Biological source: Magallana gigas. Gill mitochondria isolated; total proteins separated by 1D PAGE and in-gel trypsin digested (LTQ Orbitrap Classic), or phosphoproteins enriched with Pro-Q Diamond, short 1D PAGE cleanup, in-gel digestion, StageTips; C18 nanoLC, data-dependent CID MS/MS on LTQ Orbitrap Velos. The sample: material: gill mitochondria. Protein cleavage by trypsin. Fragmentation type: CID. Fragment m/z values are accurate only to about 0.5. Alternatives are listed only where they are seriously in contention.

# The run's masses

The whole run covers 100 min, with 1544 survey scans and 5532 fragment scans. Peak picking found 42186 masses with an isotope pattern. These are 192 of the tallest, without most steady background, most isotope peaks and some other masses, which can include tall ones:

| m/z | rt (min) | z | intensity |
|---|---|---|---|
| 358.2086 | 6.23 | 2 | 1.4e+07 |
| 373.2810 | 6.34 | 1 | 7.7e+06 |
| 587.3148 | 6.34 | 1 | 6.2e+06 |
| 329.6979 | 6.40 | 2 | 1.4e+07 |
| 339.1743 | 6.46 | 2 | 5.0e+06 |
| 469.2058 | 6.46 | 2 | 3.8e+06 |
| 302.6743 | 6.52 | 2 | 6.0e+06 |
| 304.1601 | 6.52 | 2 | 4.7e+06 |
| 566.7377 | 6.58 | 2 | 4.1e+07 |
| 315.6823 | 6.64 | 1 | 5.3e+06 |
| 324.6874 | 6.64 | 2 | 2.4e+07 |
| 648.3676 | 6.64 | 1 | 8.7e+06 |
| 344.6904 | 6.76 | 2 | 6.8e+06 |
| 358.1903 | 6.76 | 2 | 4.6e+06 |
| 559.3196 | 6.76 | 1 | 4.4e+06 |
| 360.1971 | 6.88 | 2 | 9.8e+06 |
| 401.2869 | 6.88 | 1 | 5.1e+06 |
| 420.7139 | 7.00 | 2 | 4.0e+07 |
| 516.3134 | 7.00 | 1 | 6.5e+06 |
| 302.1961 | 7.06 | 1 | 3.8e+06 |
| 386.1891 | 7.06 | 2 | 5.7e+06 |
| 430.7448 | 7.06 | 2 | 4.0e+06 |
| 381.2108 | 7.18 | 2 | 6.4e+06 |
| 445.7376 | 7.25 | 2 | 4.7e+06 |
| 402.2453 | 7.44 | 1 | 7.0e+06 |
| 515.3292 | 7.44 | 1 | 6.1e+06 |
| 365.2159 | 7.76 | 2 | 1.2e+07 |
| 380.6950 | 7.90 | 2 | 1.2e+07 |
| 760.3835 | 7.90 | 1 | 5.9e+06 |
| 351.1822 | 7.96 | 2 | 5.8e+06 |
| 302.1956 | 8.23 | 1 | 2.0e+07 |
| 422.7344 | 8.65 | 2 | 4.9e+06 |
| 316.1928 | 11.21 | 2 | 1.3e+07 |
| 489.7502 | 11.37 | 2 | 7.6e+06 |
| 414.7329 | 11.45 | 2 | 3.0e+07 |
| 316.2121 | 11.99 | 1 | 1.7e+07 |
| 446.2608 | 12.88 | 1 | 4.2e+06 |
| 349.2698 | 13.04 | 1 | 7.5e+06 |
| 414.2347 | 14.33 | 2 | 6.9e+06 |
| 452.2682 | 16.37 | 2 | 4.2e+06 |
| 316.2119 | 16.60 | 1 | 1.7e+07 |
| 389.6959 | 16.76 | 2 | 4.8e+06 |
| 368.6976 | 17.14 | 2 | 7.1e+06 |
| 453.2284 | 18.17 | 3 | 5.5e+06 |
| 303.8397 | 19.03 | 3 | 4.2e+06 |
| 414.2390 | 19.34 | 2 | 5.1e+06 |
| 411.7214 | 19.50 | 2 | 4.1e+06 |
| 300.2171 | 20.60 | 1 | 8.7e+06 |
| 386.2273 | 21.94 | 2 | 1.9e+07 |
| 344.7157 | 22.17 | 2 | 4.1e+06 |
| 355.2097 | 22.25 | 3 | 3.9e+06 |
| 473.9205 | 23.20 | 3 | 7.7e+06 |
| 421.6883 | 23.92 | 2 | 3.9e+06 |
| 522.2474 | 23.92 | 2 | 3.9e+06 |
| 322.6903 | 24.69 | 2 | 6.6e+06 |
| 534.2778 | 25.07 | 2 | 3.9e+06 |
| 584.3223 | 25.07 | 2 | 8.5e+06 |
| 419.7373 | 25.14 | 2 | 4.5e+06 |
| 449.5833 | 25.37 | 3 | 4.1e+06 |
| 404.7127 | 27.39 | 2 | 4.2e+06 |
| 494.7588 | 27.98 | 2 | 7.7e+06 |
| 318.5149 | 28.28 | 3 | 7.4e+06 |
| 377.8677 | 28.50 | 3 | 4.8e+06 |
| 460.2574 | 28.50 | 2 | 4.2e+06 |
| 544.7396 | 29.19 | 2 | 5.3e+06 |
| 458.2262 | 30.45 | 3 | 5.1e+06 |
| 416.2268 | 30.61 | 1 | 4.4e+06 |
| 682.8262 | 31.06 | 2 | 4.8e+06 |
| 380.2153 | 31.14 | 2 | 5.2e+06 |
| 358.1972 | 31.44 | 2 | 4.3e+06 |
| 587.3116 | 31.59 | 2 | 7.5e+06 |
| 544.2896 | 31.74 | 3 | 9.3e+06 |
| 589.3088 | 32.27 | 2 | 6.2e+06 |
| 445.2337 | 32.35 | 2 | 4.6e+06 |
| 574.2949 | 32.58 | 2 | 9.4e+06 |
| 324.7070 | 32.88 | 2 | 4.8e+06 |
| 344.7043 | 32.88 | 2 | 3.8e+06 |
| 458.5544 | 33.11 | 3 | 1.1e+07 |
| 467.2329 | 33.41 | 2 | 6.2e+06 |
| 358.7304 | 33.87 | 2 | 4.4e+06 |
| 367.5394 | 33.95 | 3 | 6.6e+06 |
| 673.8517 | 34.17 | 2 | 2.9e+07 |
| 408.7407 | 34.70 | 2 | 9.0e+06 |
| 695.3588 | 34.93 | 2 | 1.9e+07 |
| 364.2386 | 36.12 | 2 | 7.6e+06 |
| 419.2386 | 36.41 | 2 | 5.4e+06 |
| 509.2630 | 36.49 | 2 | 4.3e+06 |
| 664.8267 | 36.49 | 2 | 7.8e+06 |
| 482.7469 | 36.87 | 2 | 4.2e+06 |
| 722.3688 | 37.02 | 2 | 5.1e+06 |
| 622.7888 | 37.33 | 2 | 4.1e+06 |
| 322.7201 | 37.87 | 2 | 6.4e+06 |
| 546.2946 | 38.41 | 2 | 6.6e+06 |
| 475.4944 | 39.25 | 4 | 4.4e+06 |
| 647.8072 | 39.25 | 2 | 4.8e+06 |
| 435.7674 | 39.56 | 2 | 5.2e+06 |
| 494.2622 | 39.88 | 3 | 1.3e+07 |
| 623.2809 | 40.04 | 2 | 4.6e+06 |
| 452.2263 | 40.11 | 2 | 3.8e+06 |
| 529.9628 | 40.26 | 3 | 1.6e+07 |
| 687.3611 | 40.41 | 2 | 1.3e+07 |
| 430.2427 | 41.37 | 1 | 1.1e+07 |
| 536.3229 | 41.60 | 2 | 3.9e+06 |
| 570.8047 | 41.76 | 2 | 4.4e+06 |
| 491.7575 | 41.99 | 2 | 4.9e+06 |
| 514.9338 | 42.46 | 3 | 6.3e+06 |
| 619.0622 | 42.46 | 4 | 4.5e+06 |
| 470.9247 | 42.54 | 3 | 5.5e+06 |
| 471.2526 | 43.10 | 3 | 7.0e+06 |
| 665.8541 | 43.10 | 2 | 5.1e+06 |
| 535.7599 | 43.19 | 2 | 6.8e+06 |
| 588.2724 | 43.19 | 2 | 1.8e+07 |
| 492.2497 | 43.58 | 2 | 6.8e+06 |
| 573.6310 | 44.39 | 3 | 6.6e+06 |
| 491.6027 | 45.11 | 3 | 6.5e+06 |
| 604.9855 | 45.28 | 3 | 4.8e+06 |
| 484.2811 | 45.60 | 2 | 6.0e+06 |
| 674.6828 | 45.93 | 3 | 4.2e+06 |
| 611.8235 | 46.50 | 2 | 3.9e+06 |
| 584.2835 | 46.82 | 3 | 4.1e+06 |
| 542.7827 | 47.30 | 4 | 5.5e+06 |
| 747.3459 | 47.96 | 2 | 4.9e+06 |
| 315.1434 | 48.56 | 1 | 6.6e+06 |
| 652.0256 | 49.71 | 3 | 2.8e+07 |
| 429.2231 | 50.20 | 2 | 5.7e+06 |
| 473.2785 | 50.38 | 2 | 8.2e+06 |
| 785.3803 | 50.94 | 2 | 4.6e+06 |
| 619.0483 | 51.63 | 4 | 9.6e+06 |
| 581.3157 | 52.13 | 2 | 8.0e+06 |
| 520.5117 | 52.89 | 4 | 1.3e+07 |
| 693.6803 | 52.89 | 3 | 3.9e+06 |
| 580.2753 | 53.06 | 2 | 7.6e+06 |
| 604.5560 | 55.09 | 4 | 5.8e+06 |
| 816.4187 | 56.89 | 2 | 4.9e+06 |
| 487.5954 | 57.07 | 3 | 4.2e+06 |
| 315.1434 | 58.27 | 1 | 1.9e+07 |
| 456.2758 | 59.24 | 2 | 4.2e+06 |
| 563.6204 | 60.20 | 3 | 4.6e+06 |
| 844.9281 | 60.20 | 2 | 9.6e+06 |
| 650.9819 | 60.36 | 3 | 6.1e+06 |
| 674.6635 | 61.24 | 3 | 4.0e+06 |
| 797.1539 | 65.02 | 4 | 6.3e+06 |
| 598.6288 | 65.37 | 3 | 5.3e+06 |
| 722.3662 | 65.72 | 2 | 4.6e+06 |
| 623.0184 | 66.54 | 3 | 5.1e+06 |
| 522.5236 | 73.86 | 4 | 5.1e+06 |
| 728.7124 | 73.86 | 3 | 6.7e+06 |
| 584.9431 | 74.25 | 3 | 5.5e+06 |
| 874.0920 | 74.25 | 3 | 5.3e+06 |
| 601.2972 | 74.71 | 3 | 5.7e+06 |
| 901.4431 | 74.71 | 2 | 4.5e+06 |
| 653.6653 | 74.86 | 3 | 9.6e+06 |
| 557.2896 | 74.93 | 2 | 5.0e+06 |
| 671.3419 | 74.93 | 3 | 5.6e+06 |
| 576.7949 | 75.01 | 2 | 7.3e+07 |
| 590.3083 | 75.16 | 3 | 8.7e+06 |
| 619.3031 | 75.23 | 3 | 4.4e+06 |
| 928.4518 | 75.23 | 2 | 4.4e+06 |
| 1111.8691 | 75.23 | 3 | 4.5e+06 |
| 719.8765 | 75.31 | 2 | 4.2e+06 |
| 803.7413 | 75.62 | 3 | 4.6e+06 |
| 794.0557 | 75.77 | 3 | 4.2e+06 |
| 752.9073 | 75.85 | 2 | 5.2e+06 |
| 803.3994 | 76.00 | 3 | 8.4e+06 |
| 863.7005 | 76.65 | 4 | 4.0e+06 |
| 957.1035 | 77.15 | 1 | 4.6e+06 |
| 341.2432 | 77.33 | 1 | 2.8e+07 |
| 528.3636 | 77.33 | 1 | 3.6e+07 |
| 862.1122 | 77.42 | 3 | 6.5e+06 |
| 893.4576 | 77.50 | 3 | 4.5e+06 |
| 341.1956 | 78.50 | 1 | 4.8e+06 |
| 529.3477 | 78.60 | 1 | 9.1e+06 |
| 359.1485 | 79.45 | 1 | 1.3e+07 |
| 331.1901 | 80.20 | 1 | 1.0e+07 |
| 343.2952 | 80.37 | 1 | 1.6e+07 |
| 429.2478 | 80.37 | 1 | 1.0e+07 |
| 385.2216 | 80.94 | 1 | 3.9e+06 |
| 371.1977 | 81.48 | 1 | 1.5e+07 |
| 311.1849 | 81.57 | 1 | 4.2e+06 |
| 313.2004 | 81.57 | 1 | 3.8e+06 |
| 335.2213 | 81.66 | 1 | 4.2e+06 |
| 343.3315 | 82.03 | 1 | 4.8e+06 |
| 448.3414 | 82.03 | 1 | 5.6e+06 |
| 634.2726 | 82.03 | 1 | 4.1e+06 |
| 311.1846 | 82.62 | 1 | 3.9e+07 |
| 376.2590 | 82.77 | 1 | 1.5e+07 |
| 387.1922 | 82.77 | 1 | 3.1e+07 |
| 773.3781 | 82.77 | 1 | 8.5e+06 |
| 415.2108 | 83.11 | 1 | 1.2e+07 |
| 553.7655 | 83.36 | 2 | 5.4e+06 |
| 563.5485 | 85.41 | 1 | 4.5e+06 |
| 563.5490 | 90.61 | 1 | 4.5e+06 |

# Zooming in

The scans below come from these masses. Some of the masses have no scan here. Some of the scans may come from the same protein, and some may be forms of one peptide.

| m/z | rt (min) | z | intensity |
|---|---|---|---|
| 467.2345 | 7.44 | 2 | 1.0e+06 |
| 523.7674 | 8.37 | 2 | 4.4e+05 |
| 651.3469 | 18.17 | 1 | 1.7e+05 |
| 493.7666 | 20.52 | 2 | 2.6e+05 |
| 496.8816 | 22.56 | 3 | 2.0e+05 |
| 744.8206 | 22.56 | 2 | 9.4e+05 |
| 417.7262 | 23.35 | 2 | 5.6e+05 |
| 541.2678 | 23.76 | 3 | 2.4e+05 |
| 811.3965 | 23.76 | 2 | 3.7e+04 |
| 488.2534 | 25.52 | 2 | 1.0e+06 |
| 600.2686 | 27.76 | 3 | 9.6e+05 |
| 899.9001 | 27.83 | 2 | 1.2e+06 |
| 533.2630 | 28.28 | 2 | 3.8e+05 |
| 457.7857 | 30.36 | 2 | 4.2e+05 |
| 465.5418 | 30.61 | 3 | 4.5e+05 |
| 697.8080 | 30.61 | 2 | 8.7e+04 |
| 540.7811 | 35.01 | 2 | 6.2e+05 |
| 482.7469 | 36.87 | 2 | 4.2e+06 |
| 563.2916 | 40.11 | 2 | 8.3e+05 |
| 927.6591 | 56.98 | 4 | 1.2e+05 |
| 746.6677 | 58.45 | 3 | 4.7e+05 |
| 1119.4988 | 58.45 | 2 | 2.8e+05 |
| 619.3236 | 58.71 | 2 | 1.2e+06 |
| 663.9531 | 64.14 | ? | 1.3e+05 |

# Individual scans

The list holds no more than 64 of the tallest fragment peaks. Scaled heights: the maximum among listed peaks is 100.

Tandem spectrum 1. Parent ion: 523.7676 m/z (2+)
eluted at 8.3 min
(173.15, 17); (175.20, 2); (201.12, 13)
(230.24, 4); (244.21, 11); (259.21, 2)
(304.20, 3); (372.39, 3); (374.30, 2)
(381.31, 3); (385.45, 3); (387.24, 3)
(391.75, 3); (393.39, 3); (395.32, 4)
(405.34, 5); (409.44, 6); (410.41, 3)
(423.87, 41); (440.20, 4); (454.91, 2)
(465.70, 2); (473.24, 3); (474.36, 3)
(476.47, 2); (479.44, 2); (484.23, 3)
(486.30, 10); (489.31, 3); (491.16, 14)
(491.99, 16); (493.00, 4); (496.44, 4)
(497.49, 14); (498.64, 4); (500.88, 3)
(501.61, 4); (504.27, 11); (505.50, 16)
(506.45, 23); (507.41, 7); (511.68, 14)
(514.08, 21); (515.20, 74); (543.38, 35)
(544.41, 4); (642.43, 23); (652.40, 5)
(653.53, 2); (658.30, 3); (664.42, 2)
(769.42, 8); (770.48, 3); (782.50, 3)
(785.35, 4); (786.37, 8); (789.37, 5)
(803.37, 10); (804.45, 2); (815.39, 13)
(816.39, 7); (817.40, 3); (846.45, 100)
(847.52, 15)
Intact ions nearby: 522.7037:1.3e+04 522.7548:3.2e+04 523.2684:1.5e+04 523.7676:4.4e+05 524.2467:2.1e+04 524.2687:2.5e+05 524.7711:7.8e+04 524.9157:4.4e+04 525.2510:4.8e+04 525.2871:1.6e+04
Matches:
1. TVGM[Oxidation]VGNQPK: 99%
From: Propionyl-CoA carboxylase beta chain, mitochondrial (CGI_10018049, K1RNB5, Magallana gigas)
Matched peaks: 846.45: y_8, 515.20: parent-H2O^2, 423.87: y_8^2, 543.38: y_5, 642.43: y_6, 173.15: a_2, 847.52: y_8 iso1, 201.12: b_2, 504.27: b_5, 244.21: y_2, 486.30: y_4, 803.37: b_8, 786.37: b_8-NH3, 405.34: b_4, 789.37: y_7, 785.35: b_8-H2O, 230.24: a_3, 544.41: y_5 iso1, 372.39: y_3, 387.24: b_4-H2O, 658.30: b_7-NH3, 804.45: b_8 iso1

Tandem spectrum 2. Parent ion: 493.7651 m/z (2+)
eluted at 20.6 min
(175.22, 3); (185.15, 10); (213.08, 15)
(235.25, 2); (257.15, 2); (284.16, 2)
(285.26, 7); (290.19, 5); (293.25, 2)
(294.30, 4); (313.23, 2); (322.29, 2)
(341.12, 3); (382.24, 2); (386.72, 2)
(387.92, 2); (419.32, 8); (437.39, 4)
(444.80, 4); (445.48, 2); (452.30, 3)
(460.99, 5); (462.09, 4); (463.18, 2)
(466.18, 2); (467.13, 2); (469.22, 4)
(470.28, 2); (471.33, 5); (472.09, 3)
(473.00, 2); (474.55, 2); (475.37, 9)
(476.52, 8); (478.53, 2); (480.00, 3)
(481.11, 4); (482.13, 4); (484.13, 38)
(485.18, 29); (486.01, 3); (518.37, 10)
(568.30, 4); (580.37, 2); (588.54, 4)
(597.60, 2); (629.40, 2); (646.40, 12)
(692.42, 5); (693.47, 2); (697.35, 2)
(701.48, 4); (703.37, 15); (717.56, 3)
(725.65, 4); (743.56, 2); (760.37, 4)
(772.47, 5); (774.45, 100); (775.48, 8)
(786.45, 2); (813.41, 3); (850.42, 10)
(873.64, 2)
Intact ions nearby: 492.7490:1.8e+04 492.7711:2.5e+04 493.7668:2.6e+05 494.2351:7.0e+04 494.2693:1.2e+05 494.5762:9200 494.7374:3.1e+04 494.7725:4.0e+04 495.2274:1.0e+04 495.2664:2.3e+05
Matches:
1. IVGAQVEDR: 99%
From: Basement membrane-specific heparan sulfate proteoglycan core protein (CGI_10025660, K1R6E6, Magallana gigas)
Matched peaks: 774.45: y_7, 213.08: b_2, 646.40: y_5, 185.15: a_2, 518.37: y_4, 419.32: y_3, 775.48: y_7 iso1, 290.19: y_2, 175.22: y_1, 452.30: b_5-NH3

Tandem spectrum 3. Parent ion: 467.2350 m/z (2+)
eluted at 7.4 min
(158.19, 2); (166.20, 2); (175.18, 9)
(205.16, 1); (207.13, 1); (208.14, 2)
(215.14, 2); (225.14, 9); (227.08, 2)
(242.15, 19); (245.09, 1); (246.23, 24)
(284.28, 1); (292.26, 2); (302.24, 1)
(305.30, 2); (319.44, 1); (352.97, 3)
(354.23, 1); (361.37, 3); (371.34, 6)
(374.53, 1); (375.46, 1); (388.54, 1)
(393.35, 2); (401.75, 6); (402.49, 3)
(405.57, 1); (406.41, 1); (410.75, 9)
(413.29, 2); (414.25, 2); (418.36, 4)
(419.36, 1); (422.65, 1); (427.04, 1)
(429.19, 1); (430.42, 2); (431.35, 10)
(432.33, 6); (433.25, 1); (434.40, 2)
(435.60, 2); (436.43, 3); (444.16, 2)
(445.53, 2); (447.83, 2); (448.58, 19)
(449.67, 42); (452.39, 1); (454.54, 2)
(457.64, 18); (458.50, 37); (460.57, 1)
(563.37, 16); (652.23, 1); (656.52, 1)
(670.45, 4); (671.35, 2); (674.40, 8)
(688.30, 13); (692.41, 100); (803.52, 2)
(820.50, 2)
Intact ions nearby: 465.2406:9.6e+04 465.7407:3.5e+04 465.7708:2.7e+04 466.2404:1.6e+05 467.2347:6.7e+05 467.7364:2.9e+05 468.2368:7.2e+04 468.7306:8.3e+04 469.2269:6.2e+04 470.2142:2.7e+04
Matches:
1. IQETTDAR: 99%
From: Tektin (A0A8W8IGH4, Magallana gigas)
Matched peaks: 692.41: y_6, 458.50: parent-H2O^2, 246.23: y_2, 242.15: b_2, 563.37: y_5, 688.30: b_6, 410.75: y_7^2, 225.14: b_2-NH3, 175.18: y_1, 674.40: y_6-H2O, 371.34: b_3, 401.75: y_7-H2O^2, 670.45: b_6-H2O, 361.37: y_3, 158.19: y_1-NH3

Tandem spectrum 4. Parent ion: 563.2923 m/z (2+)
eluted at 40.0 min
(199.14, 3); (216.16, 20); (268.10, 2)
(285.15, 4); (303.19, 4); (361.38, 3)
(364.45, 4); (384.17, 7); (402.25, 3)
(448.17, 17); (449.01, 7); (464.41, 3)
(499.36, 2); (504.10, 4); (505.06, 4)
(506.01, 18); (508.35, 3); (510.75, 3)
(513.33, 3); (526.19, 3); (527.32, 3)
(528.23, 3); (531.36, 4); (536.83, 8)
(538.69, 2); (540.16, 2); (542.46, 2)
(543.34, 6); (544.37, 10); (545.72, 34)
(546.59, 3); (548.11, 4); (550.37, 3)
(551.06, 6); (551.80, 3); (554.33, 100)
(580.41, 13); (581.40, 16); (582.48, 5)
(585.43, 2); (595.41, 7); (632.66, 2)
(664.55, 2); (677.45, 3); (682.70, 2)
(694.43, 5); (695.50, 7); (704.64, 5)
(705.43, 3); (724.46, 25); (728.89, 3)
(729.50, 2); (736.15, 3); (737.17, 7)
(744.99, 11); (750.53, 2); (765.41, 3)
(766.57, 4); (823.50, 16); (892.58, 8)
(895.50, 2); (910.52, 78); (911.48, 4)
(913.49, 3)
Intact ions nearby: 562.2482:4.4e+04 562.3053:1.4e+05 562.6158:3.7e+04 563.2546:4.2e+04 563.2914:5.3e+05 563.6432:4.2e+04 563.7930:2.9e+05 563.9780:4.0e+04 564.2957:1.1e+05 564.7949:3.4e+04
Matches:
1. SQSVESFTLK: 99%
From: Solute carrier family 2, facilitated glucose transporter member 1 (CGI_10027842, K1QTP5, Magallana gigas)
Matched peaks: 554.33: parent-H2O^2, 910.52: y_8, 724.46: y_6, 216.16: b_2, 823.50: y_7, 892.58: y_8-H2O, 595.41: y_5, 384.17: b_4-H2O, 911.48: y_8 iso1, 531.36: b_5, 285.15: b_3-H2O, 303.19: b_3, 508.35: y_4, 199.14: b_2-NH3, 402.25: b_4, 361.38: y_3, 513.33: b_5-H2O, 765.41: b_7

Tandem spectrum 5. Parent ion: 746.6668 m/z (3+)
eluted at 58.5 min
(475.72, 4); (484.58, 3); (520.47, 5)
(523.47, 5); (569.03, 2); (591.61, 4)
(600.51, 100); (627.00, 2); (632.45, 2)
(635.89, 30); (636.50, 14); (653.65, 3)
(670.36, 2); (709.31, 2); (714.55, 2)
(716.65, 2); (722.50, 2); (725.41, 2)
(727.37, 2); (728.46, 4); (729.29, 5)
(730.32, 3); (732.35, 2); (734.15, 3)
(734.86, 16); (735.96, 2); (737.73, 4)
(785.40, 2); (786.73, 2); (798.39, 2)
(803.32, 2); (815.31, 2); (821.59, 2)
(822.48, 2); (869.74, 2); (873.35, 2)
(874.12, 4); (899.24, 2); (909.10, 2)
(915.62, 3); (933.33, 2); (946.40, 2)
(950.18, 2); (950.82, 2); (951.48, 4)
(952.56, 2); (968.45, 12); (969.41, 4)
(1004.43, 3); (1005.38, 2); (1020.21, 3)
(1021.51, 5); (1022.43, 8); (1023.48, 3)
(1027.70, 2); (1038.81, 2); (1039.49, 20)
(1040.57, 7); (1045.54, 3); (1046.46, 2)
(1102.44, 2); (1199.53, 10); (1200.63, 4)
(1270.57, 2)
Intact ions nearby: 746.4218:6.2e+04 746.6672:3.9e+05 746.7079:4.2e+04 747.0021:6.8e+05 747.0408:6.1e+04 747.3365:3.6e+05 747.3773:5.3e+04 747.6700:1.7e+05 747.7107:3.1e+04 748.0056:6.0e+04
Matches:
1. QSLYNQSFAPGPYDNFSM[Oxidation]R: 99%
From: Fibropellin-1 (A0A8W8JHD7, Magallana gigas)
Matched peaks: 600.51: y_10^2, 635.89: y_11^2, 1039.49: b_9, 968.45: b_8, 1199.53: y_10, 1040.57: b_9 iso1, 520.47: b_9^2, 1021.51: b_9-H2O, 951.48: b_8-NH3, 874.12: y_15^2, 1200.63: y_10 iso1, 969.41: b_8 iso1, 915.62: b_16^2, 1045.54: y_8, 803.32: b_7-H2O, 1270.57: y_11, 1046.46: y_8 iso1, 952.56: b_8-NH3 iso1

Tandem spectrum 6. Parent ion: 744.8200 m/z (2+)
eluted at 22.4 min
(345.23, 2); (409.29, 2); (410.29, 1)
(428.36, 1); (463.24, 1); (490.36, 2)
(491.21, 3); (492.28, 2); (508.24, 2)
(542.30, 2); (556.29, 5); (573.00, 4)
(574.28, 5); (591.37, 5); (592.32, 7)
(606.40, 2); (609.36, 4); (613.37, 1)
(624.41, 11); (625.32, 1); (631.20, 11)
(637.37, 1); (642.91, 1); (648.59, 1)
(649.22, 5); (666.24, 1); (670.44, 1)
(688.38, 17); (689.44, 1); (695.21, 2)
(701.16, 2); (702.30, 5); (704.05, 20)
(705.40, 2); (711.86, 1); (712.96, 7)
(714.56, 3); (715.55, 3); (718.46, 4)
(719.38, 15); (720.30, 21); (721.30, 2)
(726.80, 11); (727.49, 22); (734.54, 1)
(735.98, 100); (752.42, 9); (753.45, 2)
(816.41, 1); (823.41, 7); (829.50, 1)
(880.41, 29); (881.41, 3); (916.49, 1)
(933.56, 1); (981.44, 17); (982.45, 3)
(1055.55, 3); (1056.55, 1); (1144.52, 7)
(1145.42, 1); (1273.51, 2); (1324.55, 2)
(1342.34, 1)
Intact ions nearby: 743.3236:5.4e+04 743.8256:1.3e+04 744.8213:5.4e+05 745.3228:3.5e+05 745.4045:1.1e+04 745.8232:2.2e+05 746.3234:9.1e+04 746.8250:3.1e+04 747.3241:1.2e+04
Matches:
1. QSEYTGAPVM[Oxidation]M[Oxidation]DK: 99%
From: Fibropellin-1 (A0A8W8JHD7, Magallana gigas)
Matched peaks: 735.98: parent-H2O^2, 880.41: y_8, 720.30: b_7-NH3, 981.44: y_9, 719.38: b_7-H2O, 752.42: y_6, 592.32: b_5-NH3, 823.41: y_7, 1144.52: y_10, 556.29: y_4, 649.22: b_6-NH3, 591.37: b_5-H2O, 573.00: y_10^2, 609.36: b_5, 982.45: y_9 iso1, 881.41: y_8 iso1, 345.23: b_3, 1273.51: y_11, 1324.55: b_12-H2O, 508.24: b_4, 409.29: y_3, 753.45: y_6 iso1, 721.30: b_7-NH3 iso1, 1145.42: y_10 iso1

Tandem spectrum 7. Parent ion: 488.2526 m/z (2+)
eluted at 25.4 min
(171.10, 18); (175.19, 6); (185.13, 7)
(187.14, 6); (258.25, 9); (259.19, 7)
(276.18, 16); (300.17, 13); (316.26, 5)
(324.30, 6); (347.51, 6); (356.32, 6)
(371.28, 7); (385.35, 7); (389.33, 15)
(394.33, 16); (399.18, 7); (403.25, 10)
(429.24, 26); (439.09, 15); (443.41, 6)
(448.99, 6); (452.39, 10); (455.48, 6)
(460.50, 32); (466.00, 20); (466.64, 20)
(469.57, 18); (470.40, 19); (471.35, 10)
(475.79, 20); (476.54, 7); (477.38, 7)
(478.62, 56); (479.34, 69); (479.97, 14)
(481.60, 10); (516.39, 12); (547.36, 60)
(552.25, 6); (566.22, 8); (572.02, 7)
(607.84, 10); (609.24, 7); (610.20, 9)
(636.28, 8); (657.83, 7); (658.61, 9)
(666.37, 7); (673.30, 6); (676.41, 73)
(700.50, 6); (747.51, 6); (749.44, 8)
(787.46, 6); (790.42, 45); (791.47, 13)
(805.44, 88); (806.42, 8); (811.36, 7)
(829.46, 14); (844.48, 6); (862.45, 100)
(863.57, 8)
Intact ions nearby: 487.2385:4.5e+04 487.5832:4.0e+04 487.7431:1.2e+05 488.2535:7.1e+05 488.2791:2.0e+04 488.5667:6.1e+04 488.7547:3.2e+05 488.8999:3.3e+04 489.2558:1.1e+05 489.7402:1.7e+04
Matches:
1. LGEESALEK: 99%
From: Prominin-1 (CGI_10026281, K1PJ91, Magallana gigas)
Matched peaks: 862.45: y_8, 805.44: y_7, 676.41: y_6, 479.34: parent-H2O^2, 547.36: y_5, 460.50: y_4, 429.24: b_4, 171.10: b_2, 276.18: y_2, 389.33: y_3, 829.46: b_8, 300.17: b_3, 516.39: b_5, 403.25: y_7^2, 258.25: y_2-H2O, 863.57: y_8 iso1, 806.42: y_7 iso1, 371.28: y_3-H2O, 811.36: b_8-H2O, 844.48: y_8-H2O, 787.46: y_7-H2O, 700.50: b_7

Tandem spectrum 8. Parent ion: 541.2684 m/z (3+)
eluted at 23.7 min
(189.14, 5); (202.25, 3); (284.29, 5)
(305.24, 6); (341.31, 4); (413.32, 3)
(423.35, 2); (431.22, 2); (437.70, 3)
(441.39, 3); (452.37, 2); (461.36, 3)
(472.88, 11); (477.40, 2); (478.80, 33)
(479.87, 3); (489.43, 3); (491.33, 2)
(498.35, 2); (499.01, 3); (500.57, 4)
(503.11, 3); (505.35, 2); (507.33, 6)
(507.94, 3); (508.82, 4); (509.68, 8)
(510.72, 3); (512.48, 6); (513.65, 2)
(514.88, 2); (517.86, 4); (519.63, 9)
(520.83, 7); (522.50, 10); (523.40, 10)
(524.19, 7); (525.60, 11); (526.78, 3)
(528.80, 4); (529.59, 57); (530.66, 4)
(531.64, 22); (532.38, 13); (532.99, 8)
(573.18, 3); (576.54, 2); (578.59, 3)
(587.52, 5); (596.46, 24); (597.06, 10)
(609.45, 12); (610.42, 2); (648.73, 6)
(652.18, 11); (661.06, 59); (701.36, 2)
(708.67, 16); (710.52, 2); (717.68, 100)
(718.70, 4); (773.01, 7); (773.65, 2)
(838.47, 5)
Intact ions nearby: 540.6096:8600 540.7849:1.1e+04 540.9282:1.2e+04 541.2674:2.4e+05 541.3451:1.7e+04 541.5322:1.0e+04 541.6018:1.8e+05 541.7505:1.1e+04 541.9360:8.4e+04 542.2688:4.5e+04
Matches:
1. STLENRPNTPSSYR: 99%
From: Basement membrane-specific heparan sulfate proteoglycan core protein (CGI_10025660, K1R6E6, Magallana gigas)
Matched peaks: 717.68: y_12^2, 661.06: y_11^2, 478.80: y_12^3, 596.46: y_10^2, 708.67: y_12-H2O^2 or y_12-NH3^2, 609.45: y_5, 189.14: b_2, 461.36: y_8^2, 701.36: b_6, 431.22: b_4, 610.42: y_5 iso1

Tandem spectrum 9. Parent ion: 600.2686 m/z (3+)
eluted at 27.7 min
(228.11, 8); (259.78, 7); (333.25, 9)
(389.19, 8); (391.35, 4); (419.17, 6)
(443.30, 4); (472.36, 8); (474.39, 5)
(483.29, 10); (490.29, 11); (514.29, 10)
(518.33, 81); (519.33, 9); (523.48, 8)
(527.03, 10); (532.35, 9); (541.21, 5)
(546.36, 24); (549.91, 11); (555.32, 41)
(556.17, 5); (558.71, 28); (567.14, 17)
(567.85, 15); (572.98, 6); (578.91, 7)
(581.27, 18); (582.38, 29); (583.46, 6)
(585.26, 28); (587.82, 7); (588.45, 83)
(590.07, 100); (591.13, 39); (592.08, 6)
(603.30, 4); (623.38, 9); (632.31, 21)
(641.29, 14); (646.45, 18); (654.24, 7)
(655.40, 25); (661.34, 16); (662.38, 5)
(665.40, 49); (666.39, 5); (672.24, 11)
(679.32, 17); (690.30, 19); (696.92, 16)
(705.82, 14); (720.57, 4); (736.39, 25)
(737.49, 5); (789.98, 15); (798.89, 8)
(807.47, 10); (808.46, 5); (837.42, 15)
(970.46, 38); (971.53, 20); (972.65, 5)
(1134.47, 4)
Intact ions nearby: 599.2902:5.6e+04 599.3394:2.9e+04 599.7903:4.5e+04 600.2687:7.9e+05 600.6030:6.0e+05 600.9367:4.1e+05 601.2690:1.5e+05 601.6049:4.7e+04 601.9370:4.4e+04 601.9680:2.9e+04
Matches:
1. SDDATLSGSQTAM[Oxidation]PVM[Oxidation]R: 99%
From: methylmalonate-semialdehyde dehydrogenase (CoA acylating) (CGI_10016140, K1R252, Magallana gigas)
Matched peaks: 518.33: y_4, 665.40: y_5, 555.32: y_10^2, 585.26: b_6-H2O, 655.40: y_12^2, 736.39: y_6, 546.36: y_10-H2O^2, 632.31: b_13-H2O^2, 690.30: b_7, 646.45: y_12-H2O^2, 696.92: y_13-H2O^2, 567.85: b_12^2, 837.42: y_7, 789.98: y_15-H2O^2, 641.29: b_13^2, 705.82: y_13^2, 672.24: b_7-H2O, 490.29: b_5, 527.03: y_9^2, 483.29: y_8^2, 532.35: b_11^2, 333.25: y_5^2, 519.33: y_4 iso1, 798.89: y_15^2, 389.19: b_4, 259.78: y_4^2, 419.17: y_7^2, 474.39: y_8-H2O^2, 737.49: y_6 iso1, 666.39: y_5 iso1, 603.30: b_6, 1134.47: b_12

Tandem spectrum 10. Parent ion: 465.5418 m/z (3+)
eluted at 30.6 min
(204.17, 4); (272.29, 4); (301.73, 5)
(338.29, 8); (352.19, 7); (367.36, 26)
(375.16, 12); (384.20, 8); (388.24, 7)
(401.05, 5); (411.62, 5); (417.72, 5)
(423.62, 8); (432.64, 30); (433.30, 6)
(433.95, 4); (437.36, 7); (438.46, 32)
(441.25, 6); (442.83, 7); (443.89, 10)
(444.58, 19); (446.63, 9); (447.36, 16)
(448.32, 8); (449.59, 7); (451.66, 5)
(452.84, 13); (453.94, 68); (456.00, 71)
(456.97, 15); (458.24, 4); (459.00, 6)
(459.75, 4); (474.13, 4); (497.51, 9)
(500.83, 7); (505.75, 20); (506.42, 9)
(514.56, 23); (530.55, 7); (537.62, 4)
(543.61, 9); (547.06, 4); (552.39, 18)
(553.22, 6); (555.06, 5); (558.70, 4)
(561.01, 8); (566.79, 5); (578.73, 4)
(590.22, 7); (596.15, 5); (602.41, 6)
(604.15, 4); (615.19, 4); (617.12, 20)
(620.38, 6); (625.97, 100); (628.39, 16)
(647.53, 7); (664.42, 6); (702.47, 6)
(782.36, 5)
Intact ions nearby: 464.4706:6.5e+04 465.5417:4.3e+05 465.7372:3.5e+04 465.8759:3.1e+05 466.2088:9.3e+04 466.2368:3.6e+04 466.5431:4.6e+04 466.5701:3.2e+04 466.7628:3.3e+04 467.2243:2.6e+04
Matches:
1. GSFRGDM[Oxidation]NFYGK: 99%
From: methylmalonate-semialdehyde dehydrogenase (CoA acylating) (CGI_10016140, K1R252, Magallana gigas)
Matched peaks: 625.97: y_10^2, 367.36: y_3, 552.39: y_9^2, 628.39: y_5, 543.61: y_9-H2O^2, 384.20: b_7^2, 602.41: b_6-H2O, 620.38: b_6

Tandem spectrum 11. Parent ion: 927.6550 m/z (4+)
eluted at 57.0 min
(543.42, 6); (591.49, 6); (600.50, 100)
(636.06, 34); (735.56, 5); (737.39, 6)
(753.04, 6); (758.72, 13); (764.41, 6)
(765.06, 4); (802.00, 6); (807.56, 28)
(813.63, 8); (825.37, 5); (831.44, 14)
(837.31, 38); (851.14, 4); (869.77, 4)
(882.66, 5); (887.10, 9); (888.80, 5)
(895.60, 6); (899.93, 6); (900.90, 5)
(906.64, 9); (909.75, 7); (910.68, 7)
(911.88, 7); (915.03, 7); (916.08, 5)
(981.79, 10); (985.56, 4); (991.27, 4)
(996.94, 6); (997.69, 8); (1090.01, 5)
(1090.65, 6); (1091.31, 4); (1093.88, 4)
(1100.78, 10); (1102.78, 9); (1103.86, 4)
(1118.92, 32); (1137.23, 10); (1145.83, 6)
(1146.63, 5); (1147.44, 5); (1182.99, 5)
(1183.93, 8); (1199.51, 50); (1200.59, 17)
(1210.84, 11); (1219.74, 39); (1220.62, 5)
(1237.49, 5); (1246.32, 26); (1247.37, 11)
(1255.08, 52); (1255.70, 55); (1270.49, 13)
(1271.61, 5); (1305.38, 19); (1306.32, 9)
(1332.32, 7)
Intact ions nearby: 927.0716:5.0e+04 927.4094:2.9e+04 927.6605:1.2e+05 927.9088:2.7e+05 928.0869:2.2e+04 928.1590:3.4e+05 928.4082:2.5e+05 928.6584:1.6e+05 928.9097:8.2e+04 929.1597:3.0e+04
Matches:
1. QSEYTGAPVM[Dioxidation]MDKQSLYNQSFAPGPYDNFSM[Oxidation]R: 15%
2. QSEYTGAPVM[Dioxidation]MDKQSLYNQSFAP[Oxidation]GPYDNFSMR: 10%
3. QSEYTGAPVMM[Dioxidation]DKQSLYNQSFAPGPYDNFSM[Oxidation]R: 10%
The peaks do not settle the modification site.
From: Fibropellin-1 (A0A8W8JHD7, Magallana gigas), if the peptide is right
Matched peaks for the first candidate: 600.50: y_10^2, 1255.08: b_22^2, 1199.51: y_10, 1219.74: b_21^2, 636.06: y_11^2, 1246.32: b_22-H2O^2, 1200.59: y_10 iso1, 1270.49: y_11, 1137.23: b_20-H2O^2, 981.79: b_17^2, 1102.78: b_19^2, 1332.32: b_24^2, 899.93: b_16^2, 737.39: b_7, 1271.61: y_11 iso1

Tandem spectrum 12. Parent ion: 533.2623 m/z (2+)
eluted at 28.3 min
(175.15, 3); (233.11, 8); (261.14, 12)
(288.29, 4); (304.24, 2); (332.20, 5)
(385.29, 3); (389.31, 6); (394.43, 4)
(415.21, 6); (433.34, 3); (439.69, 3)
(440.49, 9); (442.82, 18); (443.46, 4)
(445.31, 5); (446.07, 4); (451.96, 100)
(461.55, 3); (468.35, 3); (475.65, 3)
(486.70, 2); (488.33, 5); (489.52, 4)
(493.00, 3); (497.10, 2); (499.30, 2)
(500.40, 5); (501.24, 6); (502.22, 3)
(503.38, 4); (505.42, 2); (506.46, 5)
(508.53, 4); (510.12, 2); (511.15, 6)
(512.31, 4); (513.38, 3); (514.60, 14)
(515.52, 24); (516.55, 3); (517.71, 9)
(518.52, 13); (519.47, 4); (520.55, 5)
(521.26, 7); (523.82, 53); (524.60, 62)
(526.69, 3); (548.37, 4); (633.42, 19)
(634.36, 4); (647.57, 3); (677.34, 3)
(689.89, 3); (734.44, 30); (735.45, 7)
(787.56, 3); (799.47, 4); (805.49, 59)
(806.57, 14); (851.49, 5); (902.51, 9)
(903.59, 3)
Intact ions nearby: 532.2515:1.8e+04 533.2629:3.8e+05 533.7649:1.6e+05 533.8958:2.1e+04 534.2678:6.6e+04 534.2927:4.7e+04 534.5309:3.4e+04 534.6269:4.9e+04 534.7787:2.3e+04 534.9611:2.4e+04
Matches:
1. YPATDETLR: 99%
From: Aldehyde dehydrogenase domain-containing protein (A0A8W8MEV5, Magallana gigas)
Matched peaks: 451.96: y_8^2, 524.60: parent-H2O^2, 805.49: y_7, 734.44: y_6, 633.42: y_5, 442.82: y_8-H2O^2, 806.57: y_7 iso1, 518.52: y_4, 261.14: b_2, 902.51: y_8, 233.11: a_2, 735.45: y_6 iso1, 415.21: b_4-H2O, 389.31: y_3, 332.20: b_3, 500.40: y_4-H2O, 634.36: y_5 iso1, 288.29: y_2, 519.47: y_4 iso1, 548.37: b_5, 903.59: y_8 iso1, 175.15: y_1, 677.34: b_6, 433.34: b_4, 304.24: a_3

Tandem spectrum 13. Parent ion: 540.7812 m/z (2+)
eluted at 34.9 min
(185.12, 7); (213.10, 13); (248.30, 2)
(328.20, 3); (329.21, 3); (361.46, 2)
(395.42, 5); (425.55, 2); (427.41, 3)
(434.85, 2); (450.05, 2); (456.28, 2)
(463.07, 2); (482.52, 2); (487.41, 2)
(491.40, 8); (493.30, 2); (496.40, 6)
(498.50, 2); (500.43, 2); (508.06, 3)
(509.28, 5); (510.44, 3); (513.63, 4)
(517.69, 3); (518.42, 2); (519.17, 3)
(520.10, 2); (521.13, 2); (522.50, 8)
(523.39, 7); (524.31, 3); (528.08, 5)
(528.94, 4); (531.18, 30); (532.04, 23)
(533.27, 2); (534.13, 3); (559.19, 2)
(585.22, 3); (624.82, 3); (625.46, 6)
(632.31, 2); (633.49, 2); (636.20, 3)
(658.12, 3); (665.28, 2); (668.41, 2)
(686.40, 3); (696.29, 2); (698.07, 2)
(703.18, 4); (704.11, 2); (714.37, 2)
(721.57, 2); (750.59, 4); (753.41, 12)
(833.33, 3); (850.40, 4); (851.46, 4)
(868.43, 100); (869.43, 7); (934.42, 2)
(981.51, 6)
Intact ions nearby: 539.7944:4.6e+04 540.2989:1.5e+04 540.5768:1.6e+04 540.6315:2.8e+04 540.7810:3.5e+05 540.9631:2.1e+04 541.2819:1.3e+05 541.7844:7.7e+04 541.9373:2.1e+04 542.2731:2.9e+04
Matches:
1. VLDQETFTK: 99%
From: CAAX prenyl protease (CGI_10012540, K1QAA8, Magallana gigas)
Matched peaks: 868.43: y_7, 213.10: b_2, 753.41: y_6, 185.12: a_2, 869.43: y_7 iso1, 496.40: y_4, 981.51: y_8, 625.46: y_5, 395.42: y_3, 851.46: y_7-NH3, 850.40: y_7-H2O, 686.40: b_6, 833.33: b_7, 585.22: b_5, 328.20: b_3, 668.41: b_6-H2O, 934.42: b_8, 456.28: b_4

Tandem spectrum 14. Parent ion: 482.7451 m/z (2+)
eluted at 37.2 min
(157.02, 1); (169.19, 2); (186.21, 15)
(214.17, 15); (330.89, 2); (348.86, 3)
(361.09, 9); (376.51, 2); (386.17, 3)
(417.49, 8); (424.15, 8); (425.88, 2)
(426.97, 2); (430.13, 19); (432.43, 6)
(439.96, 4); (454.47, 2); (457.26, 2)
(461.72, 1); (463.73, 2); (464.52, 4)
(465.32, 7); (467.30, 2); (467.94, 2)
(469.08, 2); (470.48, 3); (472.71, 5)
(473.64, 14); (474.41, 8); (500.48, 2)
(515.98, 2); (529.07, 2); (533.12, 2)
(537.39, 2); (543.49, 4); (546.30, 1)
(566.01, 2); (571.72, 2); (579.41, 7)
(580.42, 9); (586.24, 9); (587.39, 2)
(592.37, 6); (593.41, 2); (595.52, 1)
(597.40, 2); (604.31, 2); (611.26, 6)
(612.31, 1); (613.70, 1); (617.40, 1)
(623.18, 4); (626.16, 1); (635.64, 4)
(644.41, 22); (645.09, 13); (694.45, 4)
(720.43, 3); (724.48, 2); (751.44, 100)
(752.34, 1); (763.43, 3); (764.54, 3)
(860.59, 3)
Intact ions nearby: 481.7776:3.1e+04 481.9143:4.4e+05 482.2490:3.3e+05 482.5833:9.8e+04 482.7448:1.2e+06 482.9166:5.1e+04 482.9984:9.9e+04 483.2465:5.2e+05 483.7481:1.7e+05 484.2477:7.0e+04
Matches:
1. NVGDFASVR: 99%
From: Fibropellin-1 (A0A8W8JHD7, Magallana gigas)
Matched peaks: 751.44: y_7, 214.17: b_2, 186.21: a_2, 473.64: parent-H2O^2, 586.24: b_6-H2O, 361.09: y_3, 579.41: y_5, 432.43: y_4, 694.45: y_6, 386.17: b_4, 425.88: y_8^2, 604.31: b_6, 752.34: y_7 iso1

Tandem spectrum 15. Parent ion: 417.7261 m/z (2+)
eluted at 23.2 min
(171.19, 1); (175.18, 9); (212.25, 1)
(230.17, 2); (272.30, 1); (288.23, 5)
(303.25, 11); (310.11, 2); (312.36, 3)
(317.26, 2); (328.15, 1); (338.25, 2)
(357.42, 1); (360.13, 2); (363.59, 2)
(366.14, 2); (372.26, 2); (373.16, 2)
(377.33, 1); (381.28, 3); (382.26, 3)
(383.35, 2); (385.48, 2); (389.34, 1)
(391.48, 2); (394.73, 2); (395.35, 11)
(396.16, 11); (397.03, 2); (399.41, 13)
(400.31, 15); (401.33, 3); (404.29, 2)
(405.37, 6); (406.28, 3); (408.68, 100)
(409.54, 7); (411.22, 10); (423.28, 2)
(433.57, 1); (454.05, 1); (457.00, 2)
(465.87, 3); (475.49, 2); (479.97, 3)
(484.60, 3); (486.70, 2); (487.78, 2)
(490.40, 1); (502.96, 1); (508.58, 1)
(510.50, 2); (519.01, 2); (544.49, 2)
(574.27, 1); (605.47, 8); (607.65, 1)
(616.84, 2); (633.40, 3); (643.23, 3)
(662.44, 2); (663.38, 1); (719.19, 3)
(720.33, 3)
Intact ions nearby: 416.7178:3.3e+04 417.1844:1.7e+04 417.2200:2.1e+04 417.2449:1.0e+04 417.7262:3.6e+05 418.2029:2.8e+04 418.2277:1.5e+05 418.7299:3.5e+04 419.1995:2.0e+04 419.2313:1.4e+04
Matches:
1. QTPLGYR: 75%
From: Fibropellin-1 (A0A8W8JHD7, Magallana gigas), if the peptide is right
Matched peaks: 408.68: parent-H2O^2, 395.35: y_3, 303.25: y_5^2, 175.18: y_1, 605.47: y_5, 423.28: b_4-NH3, 338.25: y_2, 310.11: b_3-NH3

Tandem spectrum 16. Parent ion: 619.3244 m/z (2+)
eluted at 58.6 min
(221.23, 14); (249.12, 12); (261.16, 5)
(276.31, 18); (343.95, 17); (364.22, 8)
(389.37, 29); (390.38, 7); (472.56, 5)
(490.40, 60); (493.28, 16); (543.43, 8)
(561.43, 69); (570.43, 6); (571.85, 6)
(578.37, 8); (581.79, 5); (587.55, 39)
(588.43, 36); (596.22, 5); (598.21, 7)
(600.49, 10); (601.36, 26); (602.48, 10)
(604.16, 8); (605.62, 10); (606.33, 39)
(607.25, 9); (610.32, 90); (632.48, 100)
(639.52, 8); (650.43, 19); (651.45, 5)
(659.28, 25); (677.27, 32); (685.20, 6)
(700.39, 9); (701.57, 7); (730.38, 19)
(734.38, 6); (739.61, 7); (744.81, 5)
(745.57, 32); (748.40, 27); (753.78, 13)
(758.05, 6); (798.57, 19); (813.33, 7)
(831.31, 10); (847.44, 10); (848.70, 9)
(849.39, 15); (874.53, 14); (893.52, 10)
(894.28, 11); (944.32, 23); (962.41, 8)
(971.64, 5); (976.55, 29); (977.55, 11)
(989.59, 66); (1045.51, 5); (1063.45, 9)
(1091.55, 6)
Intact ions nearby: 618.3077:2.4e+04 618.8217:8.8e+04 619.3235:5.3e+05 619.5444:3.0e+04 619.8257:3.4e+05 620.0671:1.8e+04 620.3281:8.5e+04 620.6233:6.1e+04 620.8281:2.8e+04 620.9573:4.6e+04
Matches:
1. TFDEIAATITR: 99%
From: Solute carrier family 2, facilitated glucose transporter member 1 (CGI_10027842, K1QTP5, Magallana gigas)
Matched peaks: 632.48: y_6, 610.32: parent-H2O^2, 561.43: y_5, 989.59: y_9, 490.40: y_4, 606.33: b_5, 677.27: b_6, 745.57: y_7, 389.37: y_3, 748.40: b_7, 730.38: b_7-H2O, 276.31: y_2, 493.28: b_4, 849.39: b_8, 874.53: y_8, 221.23: a_2, 249.12: b_2, 607.25: b_5 iso1, 578.37: a_5, 543.43: y_5-H2O, 364.22: b_3, 390.38: y_3 iso1, 971.64: y_9-H2O, 1045.51: b_10-H2O

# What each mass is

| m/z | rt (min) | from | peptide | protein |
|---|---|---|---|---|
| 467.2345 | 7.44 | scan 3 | IQETTDAR | Tektin (A0A8W8IGH4) |
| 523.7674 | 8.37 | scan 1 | TVGM[Oxidation]VGNQPK | Propionyl-CoA carboxylase beta chain, mitochondrial (K1RNB5) |
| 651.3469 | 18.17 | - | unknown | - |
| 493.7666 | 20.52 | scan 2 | IVGAQVEDR | Basement membrane-specific heparan sulfate proteoglycan core protein (K1R6E6) |
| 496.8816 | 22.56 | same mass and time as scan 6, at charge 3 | QSEYTGAPVM[Oxidation]M[Oxidation]DK | Fibropellin-1 (A0A8W8JHD7) |
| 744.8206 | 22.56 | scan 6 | QSEYTGAPVM[Oxidation]M[Oxidation]DK | Fibropellin-1 (A0A8W8JHD7) |
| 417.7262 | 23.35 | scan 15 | QTPLGYR (uncertain) | Fibropellin-1 (A0A8W8JHD7), if the peptide is right |
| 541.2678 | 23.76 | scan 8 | STLENRPNTPSSYR | Basement membrane-specific heparan sulfate proteoglycan core protein (K1R6E6) |
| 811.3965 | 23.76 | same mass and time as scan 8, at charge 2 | STLENRPNTPSSYR | Basement membrane-specific heparan sulfate proteoglycan core protein (K1R6E6) |
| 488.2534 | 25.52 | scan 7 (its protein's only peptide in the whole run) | LGEESALEK | Prominin-1 (K1PJ91) (rests on one peptide) |
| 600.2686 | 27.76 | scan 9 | SDDATLSGSQTAM[Oxidation]PVM[Oxidation]R | methylmalonate-semialdehyde dehydrogenase (CoA acylating) (K1R252) |
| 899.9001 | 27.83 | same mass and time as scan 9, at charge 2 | SDDATLSGSQTAM[Oxidation]PVM[Oxidation]R | methylmalonate-semialdehyde dehydrogenase (CoA acylating) (K1R252) |
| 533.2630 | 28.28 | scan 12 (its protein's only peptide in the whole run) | YPATDETLR | Aldehyde dehydrogenase domain-containing protein (A0A8W8MEV5) (rests on one peptide) |
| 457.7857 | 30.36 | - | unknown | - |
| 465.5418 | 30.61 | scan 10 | GSFRGDM[Oxidation]NFYGK | methylmalonate-semialdehyde dehydrogenase (CoA acylating) (K1R252) |
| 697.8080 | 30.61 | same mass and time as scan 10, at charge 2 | GSFRGDM[Oxidation]NFYGK | methylmalonate-semialdehyde dehydrogenase (CoA acylating) (K1R252) |
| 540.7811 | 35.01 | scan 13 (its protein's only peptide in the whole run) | VLDQETFTK | CAAX prenyl protease (K1QAA8) (rests on one peptide) |
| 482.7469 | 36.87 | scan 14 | NVGDFASVR | Fibropellin-1 (A0A8W8JHD7) |
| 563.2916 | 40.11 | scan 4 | SQSVESFTLK | Solute carrier family 2, facilitated glucose transporter member 1 (K1QTP5) |
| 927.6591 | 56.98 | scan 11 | QSEYTGAPVM[Dioxidation]MDKQSLYNQSFAPGPYDNFSM[Oxidation]R (only a guess) | Fibropellin-1 (A0A8W8JHD7), if the peptide is right |
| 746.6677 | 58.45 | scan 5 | QSLYNQSFAPGPYDNFSM[Oxidation]R | Fibropellin-1 (A0A8W8JHD7) |
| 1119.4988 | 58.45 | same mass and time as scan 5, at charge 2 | QSLYNQSFAPGPYDNFSM[Oxidation]R | Fibropellin-1 (A0A8W8JHD7) |
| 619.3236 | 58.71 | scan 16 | TFDEIAATITR | Solute carrier family 2, facilitated glucose transporter member 1 (K1QTP5) |
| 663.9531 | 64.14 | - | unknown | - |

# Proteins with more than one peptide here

- Scans 2 and 8: 2 peptides of Basement membrane-specific heparan sulfate proteoglycan core protein (CGI_10025660, K1R6E6, Magallana gigas). These scans cover residues 1966-1979 and 3045-3053 of its 4465 residues.
- Scans 4 and 16: 2 peptides of Solute carrier family 2, facilitated glucose transporter member 1 (CGI_10027842, K1QTP5, Magallana gigas). These scans cover residues 333-342 and 549-559 of its 579 residues.
- Scans 5, 6 and 14: 3 peptides of Fibropellin-1 (A0A8W8JHD7, Magallana gigas). These scans cover residues 83-91 and 3989-4020 of its 4053 residues. Scans 11 and 15 may belong here too.
- Scans 9 and 10: 2 peptides of methylmalonate-semialdehyde dehydrogenase (CoA acylating) (CGI_10016140, K1R252, Magallana gigas). These scans cover residues 480-491 and 509-525 of its 525 residues.